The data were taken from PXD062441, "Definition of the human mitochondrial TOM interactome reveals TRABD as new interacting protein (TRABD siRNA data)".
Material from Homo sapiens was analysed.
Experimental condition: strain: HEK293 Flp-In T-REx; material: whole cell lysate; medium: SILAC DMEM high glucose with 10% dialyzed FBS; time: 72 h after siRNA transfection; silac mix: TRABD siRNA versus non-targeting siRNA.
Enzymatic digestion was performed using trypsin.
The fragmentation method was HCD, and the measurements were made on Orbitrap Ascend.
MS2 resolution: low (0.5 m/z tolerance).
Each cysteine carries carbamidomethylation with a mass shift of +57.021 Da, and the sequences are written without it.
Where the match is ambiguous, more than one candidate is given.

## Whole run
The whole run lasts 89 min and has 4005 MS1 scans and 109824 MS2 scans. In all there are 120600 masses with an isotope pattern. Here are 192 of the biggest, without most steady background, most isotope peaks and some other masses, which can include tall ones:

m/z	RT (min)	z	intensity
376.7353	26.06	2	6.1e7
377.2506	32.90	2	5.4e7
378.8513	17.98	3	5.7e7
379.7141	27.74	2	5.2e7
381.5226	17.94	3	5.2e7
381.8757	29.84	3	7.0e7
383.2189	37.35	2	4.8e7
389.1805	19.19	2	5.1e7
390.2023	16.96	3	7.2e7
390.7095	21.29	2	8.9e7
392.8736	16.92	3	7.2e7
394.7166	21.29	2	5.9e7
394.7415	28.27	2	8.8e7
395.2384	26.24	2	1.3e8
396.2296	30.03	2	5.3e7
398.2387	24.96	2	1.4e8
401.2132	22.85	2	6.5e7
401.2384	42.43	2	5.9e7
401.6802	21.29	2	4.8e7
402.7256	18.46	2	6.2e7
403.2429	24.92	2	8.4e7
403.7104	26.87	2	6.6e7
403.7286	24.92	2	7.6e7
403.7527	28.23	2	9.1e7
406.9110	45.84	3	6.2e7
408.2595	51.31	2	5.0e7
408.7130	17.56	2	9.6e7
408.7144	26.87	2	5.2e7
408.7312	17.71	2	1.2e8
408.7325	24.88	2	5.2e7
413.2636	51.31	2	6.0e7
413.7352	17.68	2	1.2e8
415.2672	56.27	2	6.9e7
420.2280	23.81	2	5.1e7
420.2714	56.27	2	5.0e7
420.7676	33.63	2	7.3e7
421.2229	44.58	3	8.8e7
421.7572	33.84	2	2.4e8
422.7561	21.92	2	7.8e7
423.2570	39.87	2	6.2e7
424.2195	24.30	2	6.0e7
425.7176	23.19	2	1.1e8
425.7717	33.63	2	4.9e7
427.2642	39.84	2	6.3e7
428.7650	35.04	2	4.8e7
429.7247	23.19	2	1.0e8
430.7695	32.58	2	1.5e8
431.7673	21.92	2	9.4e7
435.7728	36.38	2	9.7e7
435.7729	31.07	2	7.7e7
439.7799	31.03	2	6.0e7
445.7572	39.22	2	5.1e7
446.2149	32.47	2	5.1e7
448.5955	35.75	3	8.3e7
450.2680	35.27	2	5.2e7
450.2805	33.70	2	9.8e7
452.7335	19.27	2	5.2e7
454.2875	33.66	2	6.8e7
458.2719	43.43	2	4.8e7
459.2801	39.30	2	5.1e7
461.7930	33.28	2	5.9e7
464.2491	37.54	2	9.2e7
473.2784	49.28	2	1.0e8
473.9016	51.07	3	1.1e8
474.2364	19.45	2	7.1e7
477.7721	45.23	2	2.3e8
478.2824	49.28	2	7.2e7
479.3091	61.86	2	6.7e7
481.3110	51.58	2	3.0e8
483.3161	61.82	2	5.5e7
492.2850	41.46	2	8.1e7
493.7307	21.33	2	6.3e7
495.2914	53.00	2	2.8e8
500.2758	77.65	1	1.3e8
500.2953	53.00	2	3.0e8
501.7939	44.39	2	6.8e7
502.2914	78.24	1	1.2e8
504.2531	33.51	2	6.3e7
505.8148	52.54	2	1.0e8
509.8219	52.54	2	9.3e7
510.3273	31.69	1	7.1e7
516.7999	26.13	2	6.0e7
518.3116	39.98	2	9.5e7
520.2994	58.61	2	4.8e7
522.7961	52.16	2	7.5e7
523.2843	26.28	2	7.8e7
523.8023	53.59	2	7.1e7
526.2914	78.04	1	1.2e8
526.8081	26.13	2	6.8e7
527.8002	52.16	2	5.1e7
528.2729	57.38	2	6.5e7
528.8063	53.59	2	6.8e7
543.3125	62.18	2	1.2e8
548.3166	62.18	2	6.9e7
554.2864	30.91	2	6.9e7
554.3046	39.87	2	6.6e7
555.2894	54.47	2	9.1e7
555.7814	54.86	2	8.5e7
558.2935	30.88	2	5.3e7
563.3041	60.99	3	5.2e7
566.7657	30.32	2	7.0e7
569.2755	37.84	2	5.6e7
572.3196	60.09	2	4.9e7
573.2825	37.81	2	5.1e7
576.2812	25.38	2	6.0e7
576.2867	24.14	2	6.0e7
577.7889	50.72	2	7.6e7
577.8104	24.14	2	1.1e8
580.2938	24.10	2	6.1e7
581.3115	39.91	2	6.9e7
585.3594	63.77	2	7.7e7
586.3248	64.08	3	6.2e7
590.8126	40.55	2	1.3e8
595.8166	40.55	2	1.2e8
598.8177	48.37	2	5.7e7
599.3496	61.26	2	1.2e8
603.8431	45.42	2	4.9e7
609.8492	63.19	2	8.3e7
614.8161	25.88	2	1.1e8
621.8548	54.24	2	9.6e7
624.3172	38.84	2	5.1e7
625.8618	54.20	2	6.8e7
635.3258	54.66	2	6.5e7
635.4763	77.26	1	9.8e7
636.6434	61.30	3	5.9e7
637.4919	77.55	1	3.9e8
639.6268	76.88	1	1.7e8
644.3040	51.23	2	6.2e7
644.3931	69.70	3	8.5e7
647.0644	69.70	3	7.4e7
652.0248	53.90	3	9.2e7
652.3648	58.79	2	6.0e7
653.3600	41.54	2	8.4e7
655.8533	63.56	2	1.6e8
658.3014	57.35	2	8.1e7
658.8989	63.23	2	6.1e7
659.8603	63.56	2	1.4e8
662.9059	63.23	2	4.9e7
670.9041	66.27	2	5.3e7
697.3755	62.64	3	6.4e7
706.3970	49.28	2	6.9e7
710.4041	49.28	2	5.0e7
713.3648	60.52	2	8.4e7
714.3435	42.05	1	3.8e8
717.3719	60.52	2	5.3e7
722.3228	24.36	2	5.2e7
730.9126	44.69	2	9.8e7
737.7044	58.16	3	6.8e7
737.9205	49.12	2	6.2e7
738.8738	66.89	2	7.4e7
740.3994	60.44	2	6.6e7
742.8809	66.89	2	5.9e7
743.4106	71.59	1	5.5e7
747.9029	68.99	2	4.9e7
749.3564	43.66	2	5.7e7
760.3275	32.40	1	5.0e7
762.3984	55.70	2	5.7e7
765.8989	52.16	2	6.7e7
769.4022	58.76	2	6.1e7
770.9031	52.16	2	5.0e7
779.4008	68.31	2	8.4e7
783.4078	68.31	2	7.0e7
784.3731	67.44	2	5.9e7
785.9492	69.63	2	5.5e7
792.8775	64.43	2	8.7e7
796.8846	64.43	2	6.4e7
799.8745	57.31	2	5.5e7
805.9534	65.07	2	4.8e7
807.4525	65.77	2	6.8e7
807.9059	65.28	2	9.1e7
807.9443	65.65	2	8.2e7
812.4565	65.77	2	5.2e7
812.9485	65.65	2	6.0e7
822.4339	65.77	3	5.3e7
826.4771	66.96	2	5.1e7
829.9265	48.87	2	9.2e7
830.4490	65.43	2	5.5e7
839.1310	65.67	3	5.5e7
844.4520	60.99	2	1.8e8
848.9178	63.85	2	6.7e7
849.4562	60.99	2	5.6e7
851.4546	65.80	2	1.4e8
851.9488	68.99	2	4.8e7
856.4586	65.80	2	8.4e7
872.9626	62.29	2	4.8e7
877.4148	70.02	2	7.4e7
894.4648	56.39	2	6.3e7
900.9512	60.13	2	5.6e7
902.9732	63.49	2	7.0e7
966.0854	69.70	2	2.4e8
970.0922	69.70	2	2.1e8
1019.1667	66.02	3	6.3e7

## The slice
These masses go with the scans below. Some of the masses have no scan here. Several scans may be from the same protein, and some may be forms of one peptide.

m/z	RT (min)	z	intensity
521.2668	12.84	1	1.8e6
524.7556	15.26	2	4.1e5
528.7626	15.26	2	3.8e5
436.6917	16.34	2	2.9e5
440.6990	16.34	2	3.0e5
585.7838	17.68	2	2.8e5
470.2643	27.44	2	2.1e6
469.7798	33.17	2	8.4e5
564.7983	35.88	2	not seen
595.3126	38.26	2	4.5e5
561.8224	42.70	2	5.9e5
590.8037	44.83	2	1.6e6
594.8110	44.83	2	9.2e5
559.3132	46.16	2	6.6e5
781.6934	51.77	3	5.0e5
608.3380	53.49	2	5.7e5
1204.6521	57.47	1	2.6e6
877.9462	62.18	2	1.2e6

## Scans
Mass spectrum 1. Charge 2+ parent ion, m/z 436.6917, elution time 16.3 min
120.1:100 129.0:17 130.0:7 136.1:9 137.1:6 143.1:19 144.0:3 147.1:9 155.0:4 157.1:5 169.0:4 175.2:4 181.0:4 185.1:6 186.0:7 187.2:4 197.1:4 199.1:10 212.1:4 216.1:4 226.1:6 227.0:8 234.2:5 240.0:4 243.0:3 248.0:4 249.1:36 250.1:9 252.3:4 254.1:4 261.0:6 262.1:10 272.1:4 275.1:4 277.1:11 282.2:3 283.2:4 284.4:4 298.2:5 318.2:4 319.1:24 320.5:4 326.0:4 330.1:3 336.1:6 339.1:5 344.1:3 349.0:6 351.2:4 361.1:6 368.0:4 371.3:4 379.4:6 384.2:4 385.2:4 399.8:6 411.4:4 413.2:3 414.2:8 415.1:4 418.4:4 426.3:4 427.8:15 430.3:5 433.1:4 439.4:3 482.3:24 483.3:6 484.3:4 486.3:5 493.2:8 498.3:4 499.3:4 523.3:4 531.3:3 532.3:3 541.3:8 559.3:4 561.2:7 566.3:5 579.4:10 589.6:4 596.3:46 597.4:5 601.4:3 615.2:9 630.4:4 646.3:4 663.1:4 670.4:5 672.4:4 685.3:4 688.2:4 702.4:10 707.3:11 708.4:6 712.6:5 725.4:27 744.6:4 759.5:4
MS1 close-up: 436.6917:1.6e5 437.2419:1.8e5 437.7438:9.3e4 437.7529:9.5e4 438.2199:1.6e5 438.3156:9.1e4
Best candidate: FENYGDK - 99%
Assignments:
y1+: 147.1
y2+: 262.1
y3+: 319.1
y4+: 482.3
y5+: 596.3
y6+: 725.4
b2+: 277.1
y1-H2O+: 129.0
y6-H2O+: 707.3
a2+: 249.1
prec-H2O++: 427.8
imm Y: 136.1
y4+ isotope: 483.3
y5+ isotope: 597.4
y6-H2O+ isotope: 708.4

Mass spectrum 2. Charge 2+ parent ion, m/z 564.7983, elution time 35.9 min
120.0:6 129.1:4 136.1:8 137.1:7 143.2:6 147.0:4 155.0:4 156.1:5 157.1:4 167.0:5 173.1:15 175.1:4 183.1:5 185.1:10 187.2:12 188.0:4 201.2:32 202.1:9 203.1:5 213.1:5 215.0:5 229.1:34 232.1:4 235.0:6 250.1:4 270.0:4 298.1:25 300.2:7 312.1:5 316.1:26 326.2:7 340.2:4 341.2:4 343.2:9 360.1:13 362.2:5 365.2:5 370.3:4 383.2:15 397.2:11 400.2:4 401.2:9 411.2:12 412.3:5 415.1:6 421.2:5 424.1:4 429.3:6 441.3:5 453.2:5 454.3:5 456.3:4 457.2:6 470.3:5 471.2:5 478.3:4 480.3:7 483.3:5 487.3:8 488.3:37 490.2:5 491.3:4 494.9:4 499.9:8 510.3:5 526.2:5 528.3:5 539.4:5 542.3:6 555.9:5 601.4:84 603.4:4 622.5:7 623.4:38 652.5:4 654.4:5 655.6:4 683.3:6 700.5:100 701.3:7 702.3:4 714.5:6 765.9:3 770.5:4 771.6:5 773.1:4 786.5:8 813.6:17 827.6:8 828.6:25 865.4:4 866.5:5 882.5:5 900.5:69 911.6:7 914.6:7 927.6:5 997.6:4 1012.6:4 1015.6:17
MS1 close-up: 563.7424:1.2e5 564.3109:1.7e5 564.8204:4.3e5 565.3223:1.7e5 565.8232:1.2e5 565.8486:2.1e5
Best candidate: VENYPEVIR[Label:13C(6)15N(4)] - 99%
Assignments:
y1+: 185.1
y2+: 298.1
y3+: 397.2
y4+: 526.2
y5+: 623.4
y6+: 786.5
y7+: 900.5
b2+: 229.1
b3+: 343.2
b5+: 603.4
y7-H2O+: 882.5
b3-NH3+: 326.2
b4-H2O+: 488.3
a2+: 201.2
imm Y: 136.1

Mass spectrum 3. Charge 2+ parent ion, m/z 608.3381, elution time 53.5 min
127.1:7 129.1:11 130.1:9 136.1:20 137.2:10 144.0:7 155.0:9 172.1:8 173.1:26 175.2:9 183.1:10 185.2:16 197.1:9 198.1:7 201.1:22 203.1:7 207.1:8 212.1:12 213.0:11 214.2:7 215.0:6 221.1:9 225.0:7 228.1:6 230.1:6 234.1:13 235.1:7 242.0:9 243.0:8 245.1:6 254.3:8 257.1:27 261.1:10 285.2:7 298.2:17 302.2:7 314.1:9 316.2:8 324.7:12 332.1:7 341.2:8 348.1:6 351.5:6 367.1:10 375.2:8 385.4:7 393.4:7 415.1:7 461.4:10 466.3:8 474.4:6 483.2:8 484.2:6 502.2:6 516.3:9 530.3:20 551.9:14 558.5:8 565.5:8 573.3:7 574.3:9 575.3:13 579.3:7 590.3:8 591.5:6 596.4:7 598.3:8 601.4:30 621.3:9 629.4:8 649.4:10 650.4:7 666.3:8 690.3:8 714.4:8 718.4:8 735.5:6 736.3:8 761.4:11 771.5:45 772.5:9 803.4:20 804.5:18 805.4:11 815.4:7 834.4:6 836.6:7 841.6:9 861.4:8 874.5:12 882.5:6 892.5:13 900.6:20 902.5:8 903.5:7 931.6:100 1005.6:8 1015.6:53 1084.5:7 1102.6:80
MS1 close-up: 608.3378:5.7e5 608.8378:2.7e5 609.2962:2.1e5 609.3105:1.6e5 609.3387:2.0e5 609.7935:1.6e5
Best candidate: ISDEGIAYLVK[Label:13C(6)15N(2)] - 99%
Assignments:
y1+: 155.0
y2+: 254.3
y4+: 530.3
y5+: 601.4
y6+: 714.4
y7+: 771.5
y8+: 900.6
y9+: 1015.6
y10+: 1102.6
y10++: 551.9
b2+: 201.1
b3+: 316.2
b5+: 502.2
y8-H2O+: 882.5
y10-H2O+: 1084.5
b2-H2O+: 183.1
b3-H2O+: 298.2
a2+: 173.1
imm Y: 136.1
y7+ isotope: 772.5

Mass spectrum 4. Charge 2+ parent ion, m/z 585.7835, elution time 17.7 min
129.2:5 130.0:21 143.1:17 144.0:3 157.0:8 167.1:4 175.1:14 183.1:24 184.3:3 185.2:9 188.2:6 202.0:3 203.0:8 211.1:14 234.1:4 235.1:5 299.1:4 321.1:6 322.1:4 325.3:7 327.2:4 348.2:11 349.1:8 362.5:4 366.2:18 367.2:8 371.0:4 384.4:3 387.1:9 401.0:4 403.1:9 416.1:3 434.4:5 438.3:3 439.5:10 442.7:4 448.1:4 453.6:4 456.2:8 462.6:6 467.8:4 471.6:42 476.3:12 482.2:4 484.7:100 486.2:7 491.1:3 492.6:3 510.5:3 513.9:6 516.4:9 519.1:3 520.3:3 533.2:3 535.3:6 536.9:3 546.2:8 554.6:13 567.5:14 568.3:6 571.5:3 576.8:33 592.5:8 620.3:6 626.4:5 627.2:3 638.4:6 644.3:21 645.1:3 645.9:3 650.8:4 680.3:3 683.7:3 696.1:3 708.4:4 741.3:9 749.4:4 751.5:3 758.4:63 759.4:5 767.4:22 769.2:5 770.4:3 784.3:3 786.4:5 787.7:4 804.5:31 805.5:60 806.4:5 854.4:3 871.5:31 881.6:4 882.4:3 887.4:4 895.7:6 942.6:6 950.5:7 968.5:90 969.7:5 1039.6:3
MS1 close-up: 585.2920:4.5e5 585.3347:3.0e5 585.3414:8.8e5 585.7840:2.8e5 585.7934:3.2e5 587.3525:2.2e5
Best candidate: TTPLNQESDR[Label:13C(6)15N(4)] - 99%
Assignments:
y1+: 185.2
y3+: 387.1
y4+: 516.4
y5+: 644.3
y6+: 758.4
y7+: 871.5
y8+: 968.5
y8++: 484.7
b2+: 203.0
y1-H2O+: 167.1
y5-H2O+: 626.4
y6-NH3+: 741.3
y8-H2O+: 950.5
b6-NH3+: 638.4
b7-NH3+: 767.4
a2+: 175.1
prec-H2O++: 576.8
y5+ isotope: 645.1
y6+ isotope: 759.4

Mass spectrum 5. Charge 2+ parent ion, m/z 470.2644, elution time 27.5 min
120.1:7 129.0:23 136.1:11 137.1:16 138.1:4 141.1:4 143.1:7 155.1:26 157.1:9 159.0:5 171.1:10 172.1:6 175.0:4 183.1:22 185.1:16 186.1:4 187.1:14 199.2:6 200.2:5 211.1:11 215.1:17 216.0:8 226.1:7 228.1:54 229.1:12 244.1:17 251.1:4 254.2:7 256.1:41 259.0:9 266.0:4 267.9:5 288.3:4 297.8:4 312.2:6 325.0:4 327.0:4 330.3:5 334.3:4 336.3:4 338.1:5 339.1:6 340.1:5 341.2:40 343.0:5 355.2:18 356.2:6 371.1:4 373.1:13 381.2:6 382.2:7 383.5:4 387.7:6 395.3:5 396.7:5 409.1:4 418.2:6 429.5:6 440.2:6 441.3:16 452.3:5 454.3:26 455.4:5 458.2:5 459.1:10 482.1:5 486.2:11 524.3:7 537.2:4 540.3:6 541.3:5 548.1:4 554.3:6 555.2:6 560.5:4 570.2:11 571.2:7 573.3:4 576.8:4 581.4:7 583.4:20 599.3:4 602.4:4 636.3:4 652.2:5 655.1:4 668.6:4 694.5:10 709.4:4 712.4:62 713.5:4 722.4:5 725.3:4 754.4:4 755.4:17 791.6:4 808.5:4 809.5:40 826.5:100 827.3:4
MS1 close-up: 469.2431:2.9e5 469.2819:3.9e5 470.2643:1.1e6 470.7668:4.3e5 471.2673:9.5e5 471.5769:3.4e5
Best candidate: INEEISVK[Label:13C(6)15N(2)] - 99%
Assignments:
y1+: 155.1
y2+: 254.2
y3+: 341.2
y4+: 454.3
y5+: 583.4
y6+: 712.4
y7+: 826.5
b2+: 228.1
b4+: 486.2
b5+: 599.3
y1-H2O+: 137.1
b2-NH3+: 211.1
b3-H2O+: 339.1
b5-H2O+: 581.4
y4+ isotope: 455.4
y6+ isotope: 713.5
y7+ isotope: 827.3

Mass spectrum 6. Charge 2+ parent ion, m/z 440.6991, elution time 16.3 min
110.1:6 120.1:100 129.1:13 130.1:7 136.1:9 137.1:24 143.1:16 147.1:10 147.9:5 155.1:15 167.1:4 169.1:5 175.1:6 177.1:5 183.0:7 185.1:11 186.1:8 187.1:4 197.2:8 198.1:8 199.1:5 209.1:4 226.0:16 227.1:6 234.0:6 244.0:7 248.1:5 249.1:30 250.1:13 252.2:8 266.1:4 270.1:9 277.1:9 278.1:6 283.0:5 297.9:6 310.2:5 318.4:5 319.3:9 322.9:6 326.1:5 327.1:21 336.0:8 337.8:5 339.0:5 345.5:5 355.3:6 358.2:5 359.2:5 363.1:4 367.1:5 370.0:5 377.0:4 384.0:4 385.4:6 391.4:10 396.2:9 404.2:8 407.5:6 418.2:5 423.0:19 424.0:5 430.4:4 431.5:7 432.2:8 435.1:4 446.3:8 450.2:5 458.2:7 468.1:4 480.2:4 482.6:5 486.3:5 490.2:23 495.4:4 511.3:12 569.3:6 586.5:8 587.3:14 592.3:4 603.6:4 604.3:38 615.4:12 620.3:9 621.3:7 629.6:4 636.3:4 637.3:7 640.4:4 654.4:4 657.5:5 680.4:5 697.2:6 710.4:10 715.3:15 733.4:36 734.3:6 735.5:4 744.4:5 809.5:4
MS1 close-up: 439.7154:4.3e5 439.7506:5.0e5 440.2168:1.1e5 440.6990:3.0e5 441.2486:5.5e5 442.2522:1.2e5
Compared with scan 1, this peptide measures about 8.01 Da heavier. Shared peaks include scan 1's b2+. Moved by the same mass: scan 1's y1+ to 155.1, y2+ to 270.1, y3+ to 327.1, y4+ to 490.2, y5+ to 604.3.
Best candidate: FENYGDK[Label:13C(6)15N(2)] - 99%
Assignments:
y1+: 155.1
y2+: 270.1
y3+: 327.1
y4+: 490.2
y5+: 604.3
y6+: 733.4
b2+: 277.1
y1-H2O+: 137.1
y2-H2O+: 252.2
y3-NH3+: 310.2
y5-NH3+: 587.3
y6-H2O+: 715.3
a2+: 249.1
imm Y: 136.1
y6+ isotope: 734.3

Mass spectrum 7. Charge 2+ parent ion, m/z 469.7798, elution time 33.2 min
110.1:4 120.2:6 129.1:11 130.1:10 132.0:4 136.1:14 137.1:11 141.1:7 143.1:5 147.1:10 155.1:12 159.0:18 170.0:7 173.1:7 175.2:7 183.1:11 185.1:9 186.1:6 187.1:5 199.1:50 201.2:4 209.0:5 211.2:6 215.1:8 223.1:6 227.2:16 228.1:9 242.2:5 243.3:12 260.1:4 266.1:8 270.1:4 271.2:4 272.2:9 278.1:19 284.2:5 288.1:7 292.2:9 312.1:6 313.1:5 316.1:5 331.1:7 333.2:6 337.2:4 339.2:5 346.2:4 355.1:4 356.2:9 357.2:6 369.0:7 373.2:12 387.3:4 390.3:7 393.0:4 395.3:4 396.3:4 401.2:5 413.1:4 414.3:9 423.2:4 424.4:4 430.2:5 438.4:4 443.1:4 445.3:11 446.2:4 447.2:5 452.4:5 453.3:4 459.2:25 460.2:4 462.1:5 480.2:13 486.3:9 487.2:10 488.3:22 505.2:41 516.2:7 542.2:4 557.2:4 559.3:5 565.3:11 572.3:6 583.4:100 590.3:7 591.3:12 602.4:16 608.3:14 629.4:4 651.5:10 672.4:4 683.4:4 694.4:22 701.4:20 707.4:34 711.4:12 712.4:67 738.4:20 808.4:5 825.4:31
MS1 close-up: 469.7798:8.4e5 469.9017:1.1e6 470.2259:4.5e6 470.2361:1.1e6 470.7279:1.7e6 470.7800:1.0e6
Best candidate: IIEPLTSR[Label:13C(6)15N(4)] - 99%
Assignments:
y1+: 185.1
y2+: 272.2
y3+: 373.2
y4+: 486.3
y5+: 583.4
y5++: 292.2
y6+: 712.4
y7+: 825.4
b2+: 227.2
y5-H2O+: 565.3
y6-H2O+: 694.4
y7-NH3+: 808.4
a2+: 199.1
b3+ or y3-NH3+: 356.2

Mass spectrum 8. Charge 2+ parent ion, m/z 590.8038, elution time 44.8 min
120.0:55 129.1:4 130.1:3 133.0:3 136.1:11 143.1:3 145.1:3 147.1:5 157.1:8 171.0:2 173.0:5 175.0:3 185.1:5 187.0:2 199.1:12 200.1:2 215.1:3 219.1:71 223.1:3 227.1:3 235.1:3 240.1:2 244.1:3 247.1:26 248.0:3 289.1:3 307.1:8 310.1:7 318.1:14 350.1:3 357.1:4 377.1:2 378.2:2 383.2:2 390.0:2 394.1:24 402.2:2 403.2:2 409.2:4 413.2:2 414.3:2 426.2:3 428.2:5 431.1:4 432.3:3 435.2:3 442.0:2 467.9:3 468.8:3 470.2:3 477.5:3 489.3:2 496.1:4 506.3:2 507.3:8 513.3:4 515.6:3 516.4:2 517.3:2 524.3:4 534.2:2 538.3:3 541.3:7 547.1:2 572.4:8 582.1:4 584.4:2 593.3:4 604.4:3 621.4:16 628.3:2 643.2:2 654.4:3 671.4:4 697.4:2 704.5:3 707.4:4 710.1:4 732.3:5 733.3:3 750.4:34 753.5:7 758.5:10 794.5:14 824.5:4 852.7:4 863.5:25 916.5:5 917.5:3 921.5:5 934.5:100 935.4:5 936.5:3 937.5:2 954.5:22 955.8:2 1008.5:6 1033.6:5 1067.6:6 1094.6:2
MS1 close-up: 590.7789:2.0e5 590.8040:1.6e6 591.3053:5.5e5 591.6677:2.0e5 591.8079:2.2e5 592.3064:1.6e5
Best candidate: FVALENISCK - 99%
Assignments:
y1+: 147.1
y2+: 307.1
y3+: 394.1
y4+: 507.3
y5+: 621.4
y6+: 750.4
y7+: 863.5
y8+: 934.5
y9+: 1033.6
b2+: 247.1
b3+: 318.1
y1-H2O+: 129.1
y4-H2O+: 489.3
y6-H2O+: 732.3
y8-H2O+: 916.5
b4-H2O+: 413.2
a2+: 219.1
y8+ isotope: 935.4

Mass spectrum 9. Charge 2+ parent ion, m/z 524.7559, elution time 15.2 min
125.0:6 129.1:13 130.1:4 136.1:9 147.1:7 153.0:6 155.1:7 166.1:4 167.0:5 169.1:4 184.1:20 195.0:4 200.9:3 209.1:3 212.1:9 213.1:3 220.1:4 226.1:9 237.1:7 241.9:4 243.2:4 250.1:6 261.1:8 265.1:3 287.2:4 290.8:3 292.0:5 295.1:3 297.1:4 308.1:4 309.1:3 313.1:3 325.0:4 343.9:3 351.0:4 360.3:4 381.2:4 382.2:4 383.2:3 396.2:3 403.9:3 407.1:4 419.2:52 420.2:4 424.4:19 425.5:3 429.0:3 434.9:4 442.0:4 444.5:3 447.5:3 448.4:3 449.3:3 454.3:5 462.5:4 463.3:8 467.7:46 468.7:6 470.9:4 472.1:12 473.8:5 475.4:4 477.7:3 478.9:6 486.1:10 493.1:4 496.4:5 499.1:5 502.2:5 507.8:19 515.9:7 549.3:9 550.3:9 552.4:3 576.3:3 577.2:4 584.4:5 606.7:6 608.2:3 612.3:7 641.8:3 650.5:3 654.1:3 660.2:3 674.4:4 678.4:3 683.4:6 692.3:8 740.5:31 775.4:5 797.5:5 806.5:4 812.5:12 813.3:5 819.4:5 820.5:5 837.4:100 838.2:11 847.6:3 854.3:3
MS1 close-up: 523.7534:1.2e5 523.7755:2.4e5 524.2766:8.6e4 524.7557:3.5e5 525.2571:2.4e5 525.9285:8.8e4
Best candidate: NPPGASTYNK - 99%
Assignments:
y1+: 147.1
y2+: 261.1
y3+: 424.4
y5+: 612.3
y6+: 683.4
y7+: 740.5
y8+: 837.4
y9++: 467.7
b2+: 212.1
y1-H2O+: 129.1
y2-H2O+: 243.2
y8-H2O+: 819.4
b2-NH3+: 195.0
a2+: 184.1
y8++ or b5-H2O+: 419.2
imm Y: 136.1
y3+ isotope: 425.5

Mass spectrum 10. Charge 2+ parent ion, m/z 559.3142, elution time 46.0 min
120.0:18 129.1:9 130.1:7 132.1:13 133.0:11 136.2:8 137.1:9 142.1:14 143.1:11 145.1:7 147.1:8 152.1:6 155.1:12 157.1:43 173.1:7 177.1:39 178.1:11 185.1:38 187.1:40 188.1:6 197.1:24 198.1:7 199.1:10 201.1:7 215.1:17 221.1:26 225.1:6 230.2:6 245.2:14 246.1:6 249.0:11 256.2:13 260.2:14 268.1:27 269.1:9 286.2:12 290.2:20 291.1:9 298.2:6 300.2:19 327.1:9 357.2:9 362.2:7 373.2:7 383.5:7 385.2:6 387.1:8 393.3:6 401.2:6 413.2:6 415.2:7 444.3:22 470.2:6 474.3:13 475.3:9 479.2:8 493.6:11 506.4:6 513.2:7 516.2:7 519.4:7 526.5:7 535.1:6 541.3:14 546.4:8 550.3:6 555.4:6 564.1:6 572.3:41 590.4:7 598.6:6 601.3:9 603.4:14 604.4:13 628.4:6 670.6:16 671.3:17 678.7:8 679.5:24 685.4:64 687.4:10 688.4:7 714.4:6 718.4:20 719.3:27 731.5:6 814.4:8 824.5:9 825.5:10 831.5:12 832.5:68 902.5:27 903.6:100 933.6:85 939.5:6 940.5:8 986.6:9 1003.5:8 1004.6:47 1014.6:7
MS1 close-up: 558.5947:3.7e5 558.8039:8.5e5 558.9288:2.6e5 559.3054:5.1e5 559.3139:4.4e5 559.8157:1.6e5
Best candidate: AITFLQSATR[Label:13C(6)15N(4)] - 99%
Assignments:
y3+: 357.2
y4+: 444.3
y5+: 572.3
y6+: 685.4
y7+: 832.5
y8+: 933.6
b5+: 546.4
y5-NH3+: 555.4
b4-H2O+: 415.2
a2+: 157.1
y1+ or b2+: 185.1
y2+ or b3+: 286.2
b8-H2O+ or y7-H2O+: 814.4
prec-H2O++: 550.3
imm F: 120.0

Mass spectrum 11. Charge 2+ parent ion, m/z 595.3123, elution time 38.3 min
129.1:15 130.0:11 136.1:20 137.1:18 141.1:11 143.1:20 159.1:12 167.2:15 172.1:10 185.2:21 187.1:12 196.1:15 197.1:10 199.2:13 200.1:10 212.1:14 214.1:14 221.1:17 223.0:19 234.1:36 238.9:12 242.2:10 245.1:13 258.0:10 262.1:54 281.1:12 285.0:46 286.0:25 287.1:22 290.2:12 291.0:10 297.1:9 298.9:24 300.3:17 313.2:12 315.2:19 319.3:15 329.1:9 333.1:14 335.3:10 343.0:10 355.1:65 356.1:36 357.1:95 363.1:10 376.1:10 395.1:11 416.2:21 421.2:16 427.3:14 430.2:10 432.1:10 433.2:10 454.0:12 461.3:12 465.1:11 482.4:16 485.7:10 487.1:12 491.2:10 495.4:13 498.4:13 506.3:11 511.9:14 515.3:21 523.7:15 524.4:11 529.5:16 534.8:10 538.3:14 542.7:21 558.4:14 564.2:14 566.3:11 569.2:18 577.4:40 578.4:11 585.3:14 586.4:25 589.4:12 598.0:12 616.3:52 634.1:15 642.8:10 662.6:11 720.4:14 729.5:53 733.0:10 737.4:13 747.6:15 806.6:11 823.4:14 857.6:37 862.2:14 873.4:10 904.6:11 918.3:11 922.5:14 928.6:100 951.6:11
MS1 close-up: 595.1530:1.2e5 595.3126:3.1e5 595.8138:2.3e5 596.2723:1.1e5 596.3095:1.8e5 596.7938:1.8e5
Best candidate: NFAQLTVSGSR[Label:13C(6)15N(4)] - 99%
Assignments:
y1+: 185.2
y4+: 416.2
y5+: 515.3
y6+: 616.3
y7+: 729.5
y8+: 857.6
y9+: 928.6
b2+: 262.1
b4+: 461.3
y1-H2O+: 167.2
b2-NH3+: 245.1
b3-H2O+: 315.2
a2+: 234.1
prec-H2O++: 586.4

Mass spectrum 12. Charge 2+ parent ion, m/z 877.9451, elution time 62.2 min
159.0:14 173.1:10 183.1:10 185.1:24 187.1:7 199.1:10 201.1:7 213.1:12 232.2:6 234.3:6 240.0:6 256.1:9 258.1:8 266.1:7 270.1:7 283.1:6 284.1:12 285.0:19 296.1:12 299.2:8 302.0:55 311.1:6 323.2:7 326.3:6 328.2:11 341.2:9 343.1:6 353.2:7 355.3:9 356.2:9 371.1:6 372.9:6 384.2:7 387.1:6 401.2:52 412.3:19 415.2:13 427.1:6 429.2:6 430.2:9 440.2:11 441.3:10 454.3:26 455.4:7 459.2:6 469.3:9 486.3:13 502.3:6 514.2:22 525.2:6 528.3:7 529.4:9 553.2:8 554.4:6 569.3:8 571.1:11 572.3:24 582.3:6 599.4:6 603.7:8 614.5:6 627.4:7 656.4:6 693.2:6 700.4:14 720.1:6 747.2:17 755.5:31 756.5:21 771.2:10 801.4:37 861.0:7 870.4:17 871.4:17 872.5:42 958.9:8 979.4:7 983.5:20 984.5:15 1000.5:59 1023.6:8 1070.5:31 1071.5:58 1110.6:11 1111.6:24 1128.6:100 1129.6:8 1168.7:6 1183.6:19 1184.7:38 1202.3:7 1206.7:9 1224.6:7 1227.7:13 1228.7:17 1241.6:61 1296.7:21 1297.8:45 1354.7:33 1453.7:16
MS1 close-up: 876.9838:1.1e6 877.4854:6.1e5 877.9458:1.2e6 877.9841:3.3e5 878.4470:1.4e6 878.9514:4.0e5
Best candidate: WDVLIQQATQCLNR[Label:13C(6)15N(4)] - 99%
Assignments:
y1+: 185.1
y2+: 299.2
y3+: 412.3
y4+: 572.3
y5+: 700.4
y6+: 801.4
y7+: 872.5
y8+: 1000.5
y9+: 1128.6
y10+: 1241.6
y11+: 1354.7
y12+: 1453.7
b2+: 302.0
b3+: 401.2
b4+: 514.2
b5+: 627.4
b6+: 755.5
b10+: 1183.6
y8-NH3+: 983.5
y10-NH3+: 1224.6
b2-H2O+: 284.1
b3-NH3+: 384.2
a4+: 486.3
a5+: 599.4
y8-NH3+ isotope: 984.5
y9+ isotope: 1129.6

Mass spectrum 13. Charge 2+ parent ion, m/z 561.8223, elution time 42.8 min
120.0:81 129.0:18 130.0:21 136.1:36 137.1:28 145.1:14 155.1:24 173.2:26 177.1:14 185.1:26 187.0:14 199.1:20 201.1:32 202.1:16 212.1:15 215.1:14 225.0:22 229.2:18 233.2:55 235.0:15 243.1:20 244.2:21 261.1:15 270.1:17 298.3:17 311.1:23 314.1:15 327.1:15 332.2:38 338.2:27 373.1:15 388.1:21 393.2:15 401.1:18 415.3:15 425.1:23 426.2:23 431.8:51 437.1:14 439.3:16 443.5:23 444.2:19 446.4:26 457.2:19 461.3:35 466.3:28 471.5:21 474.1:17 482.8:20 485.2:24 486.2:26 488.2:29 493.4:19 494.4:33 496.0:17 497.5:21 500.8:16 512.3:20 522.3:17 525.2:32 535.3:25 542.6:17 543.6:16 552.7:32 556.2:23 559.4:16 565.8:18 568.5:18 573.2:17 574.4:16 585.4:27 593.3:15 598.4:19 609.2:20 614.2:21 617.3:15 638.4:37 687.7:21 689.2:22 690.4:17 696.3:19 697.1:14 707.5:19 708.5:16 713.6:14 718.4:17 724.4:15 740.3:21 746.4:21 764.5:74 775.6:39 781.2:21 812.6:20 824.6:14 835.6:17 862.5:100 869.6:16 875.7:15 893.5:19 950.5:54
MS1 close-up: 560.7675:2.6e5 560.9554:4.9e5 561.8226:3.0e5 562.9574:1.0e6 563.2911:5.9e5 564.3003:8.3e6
Best candidate: FLSHLVDGVK[Label:13C(6)15N(2)] - 99%
Assignments:
y1+: 155.1
y3+: 311.1
y4+: 426.2
y5+: 525.2
y6+: 638.4
y7+: 775.6
y8+: 862.5
y8++: 431.8
b2+: 261.1
b4+: 485.2
b5+: 598.4
b7+: 812.6
b8+: 869.6
b2-H2O+: 243.1
b9-H2O+: 950.5
a2+: 233.2
a4+: 457.2
prec-H2O++: 552.7

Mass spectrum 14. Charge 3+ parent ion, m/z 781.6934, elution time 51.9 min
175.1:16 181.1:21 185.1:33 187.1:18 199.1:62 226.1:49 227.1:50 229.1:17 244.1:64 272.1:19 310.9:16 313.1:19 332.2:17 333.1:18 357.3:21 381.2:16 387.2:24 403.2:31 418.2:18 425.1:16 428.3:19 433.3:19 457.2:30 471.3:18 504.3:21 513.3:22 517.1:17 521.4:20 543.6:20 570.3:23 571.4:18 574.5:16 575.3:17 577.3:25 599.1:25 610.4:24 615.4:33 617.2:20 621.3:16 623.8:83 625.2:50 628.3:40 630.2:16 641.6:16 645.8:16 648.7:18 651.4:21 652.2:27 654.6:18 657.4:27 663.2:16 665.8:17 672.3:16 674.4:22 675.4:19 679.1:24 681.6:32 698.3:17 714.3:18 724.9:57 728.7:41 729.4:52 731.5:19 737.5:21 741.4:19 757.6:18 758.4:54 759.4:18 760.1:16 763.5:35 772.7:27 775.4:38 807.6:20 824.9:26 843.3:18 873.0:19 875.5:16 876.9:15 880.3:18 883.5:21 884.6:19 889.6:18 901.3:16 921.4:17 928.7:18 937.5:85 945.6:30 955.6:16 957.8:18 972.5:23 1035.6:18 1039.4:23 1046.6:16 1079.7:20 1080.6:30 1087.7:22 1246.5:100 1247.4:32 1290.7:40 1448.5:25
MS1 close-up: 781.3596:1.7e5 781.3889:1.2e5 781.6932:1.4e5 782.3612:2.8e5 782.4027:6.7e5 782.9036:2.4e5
Best candidate: ILENPQSLSDPNNYHEFCR[Label:13C(6)15N(4)] - 99%
Assignments:
y1+: 185.1
y4+: 621.3
y5+: 758.4
y6+: 921.4
y7+: 1035.6
y9+: 1246.5
y9++: 623.8
y10++: 681.6
y11+: 1448.5
y11++: 724.9
y13++: 824.9
y15++: 937.5
b2+: 227.1
a2+: 199.1
y5+ isotope: 759.4
y9+ isotope: 1247.4

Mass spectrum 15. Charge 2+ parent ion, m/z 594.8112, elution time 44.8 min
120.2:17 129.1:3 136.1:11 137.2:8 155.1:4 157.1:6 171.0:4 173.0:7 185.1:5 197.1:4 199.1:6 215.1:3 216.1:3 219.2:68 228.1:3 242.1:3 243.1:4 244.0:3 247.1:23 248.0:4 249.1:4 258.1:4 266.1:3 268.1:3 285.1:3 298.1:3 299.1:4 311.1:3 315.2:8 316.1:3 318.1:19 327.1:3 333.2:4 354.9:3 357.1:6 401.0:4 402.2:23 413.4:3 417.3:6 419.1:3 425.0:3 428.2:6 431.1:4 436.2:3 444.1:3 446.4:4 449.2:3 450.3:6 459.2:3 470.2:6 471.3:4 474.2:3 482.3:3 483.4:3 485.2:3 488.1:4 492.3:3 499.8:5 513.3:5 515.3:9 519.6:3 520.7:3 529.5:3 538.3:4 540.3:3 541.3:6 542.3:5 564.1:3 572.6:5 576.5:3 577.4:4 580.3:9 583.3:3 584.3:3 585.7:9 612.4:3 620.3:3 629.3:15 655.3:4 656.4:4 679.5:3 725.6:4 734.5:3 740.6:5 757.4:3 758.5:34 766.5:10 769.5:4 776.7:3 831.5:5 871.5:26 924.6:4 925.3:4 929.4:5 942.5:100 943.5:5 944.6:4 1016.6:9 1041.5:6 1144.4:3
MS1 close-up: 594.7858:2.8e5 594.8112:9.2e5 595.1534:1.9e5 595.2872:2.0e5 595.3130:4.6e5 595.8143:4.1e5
Against scan 8, the neutral mass is about 8.01 Da heavier. Shared peaks include scan 8's b2+ and b3+. Moved by the same mass: that scan's y1+ to 155.1, y2+ to 315.2, y3+ to 402.2, y4+ to 515.3, y5+ to 629.3.
Best candidate: FVALENISCK[Label:13C(6)15N(2)] - 99%
Assignments:
y1+: 155.1
y2+: 315.2
y3+: 402.2
y4+: 515.3
y5+: 629.3
y6+: 758.5
y7+: 871.5
y8+: 942.5
y9+: 1041.5
b2+: 247.1
b3+: 318.1
y2-NH3+: 298.1
y8-H2O+: 924.6
b6-H2O+: 656.4
b7-H2O+: 769.5
b9-H2O+: 1016.6
a2+: 219.2
prec-H2O++: 585.7
y8+ isotope: 943.5

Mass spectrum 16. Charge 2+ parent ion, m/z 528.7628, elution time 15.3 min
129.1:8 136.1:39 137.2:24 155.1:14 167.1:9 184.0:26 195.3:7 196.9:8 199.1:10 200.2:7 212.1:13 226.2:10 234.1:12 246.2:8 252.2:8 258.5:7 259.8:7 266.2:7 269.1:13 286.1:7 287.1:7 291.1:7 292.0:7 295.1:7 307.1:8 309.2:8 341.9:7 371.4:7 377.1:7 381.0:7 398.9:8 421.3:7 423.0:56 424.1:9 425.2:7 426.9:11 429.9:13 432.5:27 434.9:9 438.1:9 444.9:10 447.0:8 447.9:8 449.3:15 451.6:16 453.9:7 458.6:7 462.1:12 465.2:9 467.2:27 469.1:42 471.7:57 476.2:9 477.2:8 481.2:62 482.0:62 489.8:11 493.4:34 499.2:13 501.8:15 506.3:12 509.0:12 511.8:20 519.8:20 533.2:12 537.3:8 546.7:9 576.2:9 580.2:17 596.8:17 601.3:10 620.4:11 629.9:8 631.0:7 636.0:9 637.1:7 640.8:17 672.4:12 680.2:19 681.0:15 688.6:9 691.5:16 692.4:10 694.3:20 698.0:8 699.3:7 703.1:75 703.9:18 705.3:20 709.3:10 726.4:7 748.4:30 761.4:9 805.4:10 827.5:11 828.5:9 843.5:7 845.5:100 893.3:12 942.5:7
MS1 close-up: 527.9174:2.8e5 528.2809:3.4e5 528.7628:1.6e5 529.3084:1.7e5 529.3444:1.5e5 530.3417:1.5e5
Against scan 9, this peptide measures about 8.01 Da heavier. Recurring here: that scan's b2+. Moved by the same mass: that scan's y1+ to 155.1, y2+ to 269.1, y3+ to 432.5, y5+ to 620.4, y6+ to 691.5.
Best candidate: NPPGASTYNK[Label:13C(6)15N(2)] - 99%
Assignments:
y1+: 155.1
y2+: 269.1
y3+: 432.5
y4+: 533.2
y5+: 620.4
y6+: 691.5
y7+: 748.4
y8+: 845.5
y9+: 942.5
y9++: 471.7
b2+: 212.1
b3+: 309.2
y2-NH3+: 252.2
b2-NH3+: 195.3
b3-H2O+: 291.1
b6-H2O+: 506.3
a2+: 184.0
prec-H2O++: 519.8
imm Y: 136.1

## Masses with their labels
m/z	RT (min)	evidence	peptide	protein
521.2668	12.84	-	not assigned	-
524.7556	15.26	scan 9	NPPGASTYNK	HNRNPUL1
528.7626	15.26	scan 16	NPPGASTYNK[Label:13C(6)15N(2)]	HNRNPUL1
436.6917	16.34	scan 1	FENYGDK	HNRNPUL1
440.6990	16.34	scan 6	FENYGDK[Label:13C(6)15N(2)]	HNRNPUL1
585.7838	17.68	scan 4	TTPLNQESDR[Label:13C(6)15N(4)]	XPO7
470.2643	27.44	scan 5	INEEISVK[Label:13C(6)15N(2)]	HNRNPUL1
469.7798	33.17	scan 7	IIEPLTSR[Label:13C(6)15N(4)]	RFC4
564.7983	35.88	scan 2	VENYPEVIR[Label:13C(6)15N(4)]	XPO7
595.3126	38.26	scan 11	NFAQLTVSGSR[Label:13C(6)15N(4)]	RFC4
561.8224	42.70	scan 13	FLSHLVDGVK[Label:13C(6)15N(2)]	XPO7
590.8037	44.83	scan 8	FVALENISCK	NPLOC4
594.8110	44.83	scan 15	FVALENISCK[Label:13C(6)15N(2)]	NPLOC4
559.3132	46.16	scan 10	AITFLQSATR[Label:13C(6)15N(4)]	RFC4
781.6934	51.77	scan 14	ILENPQSLSDPNNYHEFCR[Label:13C(6)15N(4)]	XPO7
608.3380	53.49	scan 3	ISDEGIAYLVK[Label:13C(6)15N(2)]	RFC4
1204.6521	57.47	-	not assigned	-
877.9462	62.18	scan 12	WDVLIQQATQCLNR[Label:13C(6)15N(4)]	HNRNPUL1

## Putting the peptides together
- Scans 1, 5, 6, 9, 12 and 16: 4 peptides of Heterogeneous nuclear ribonucleoprotein U-like protein 1 (HNRNPUL1, Q9BUJ2). These scans cover residues 263-270, 316-322, 477-490 and 722-731 of its 856 residues.
- Scans 2, 4, 13 and 14: 4 peptides of Exportin-7 (XPO7, Q9UIA9). These scans cover residues 303-312, 314-332, 349-357 and 958-967 of its 1087 residues.
- Scans 3, 7, 10 and 11: 4 peptides of Replication factor C subunit 4 (RFC4, P35249). These scans cover residues 125-135, 186-193, 222-232 and 241-250 of its 363 residues.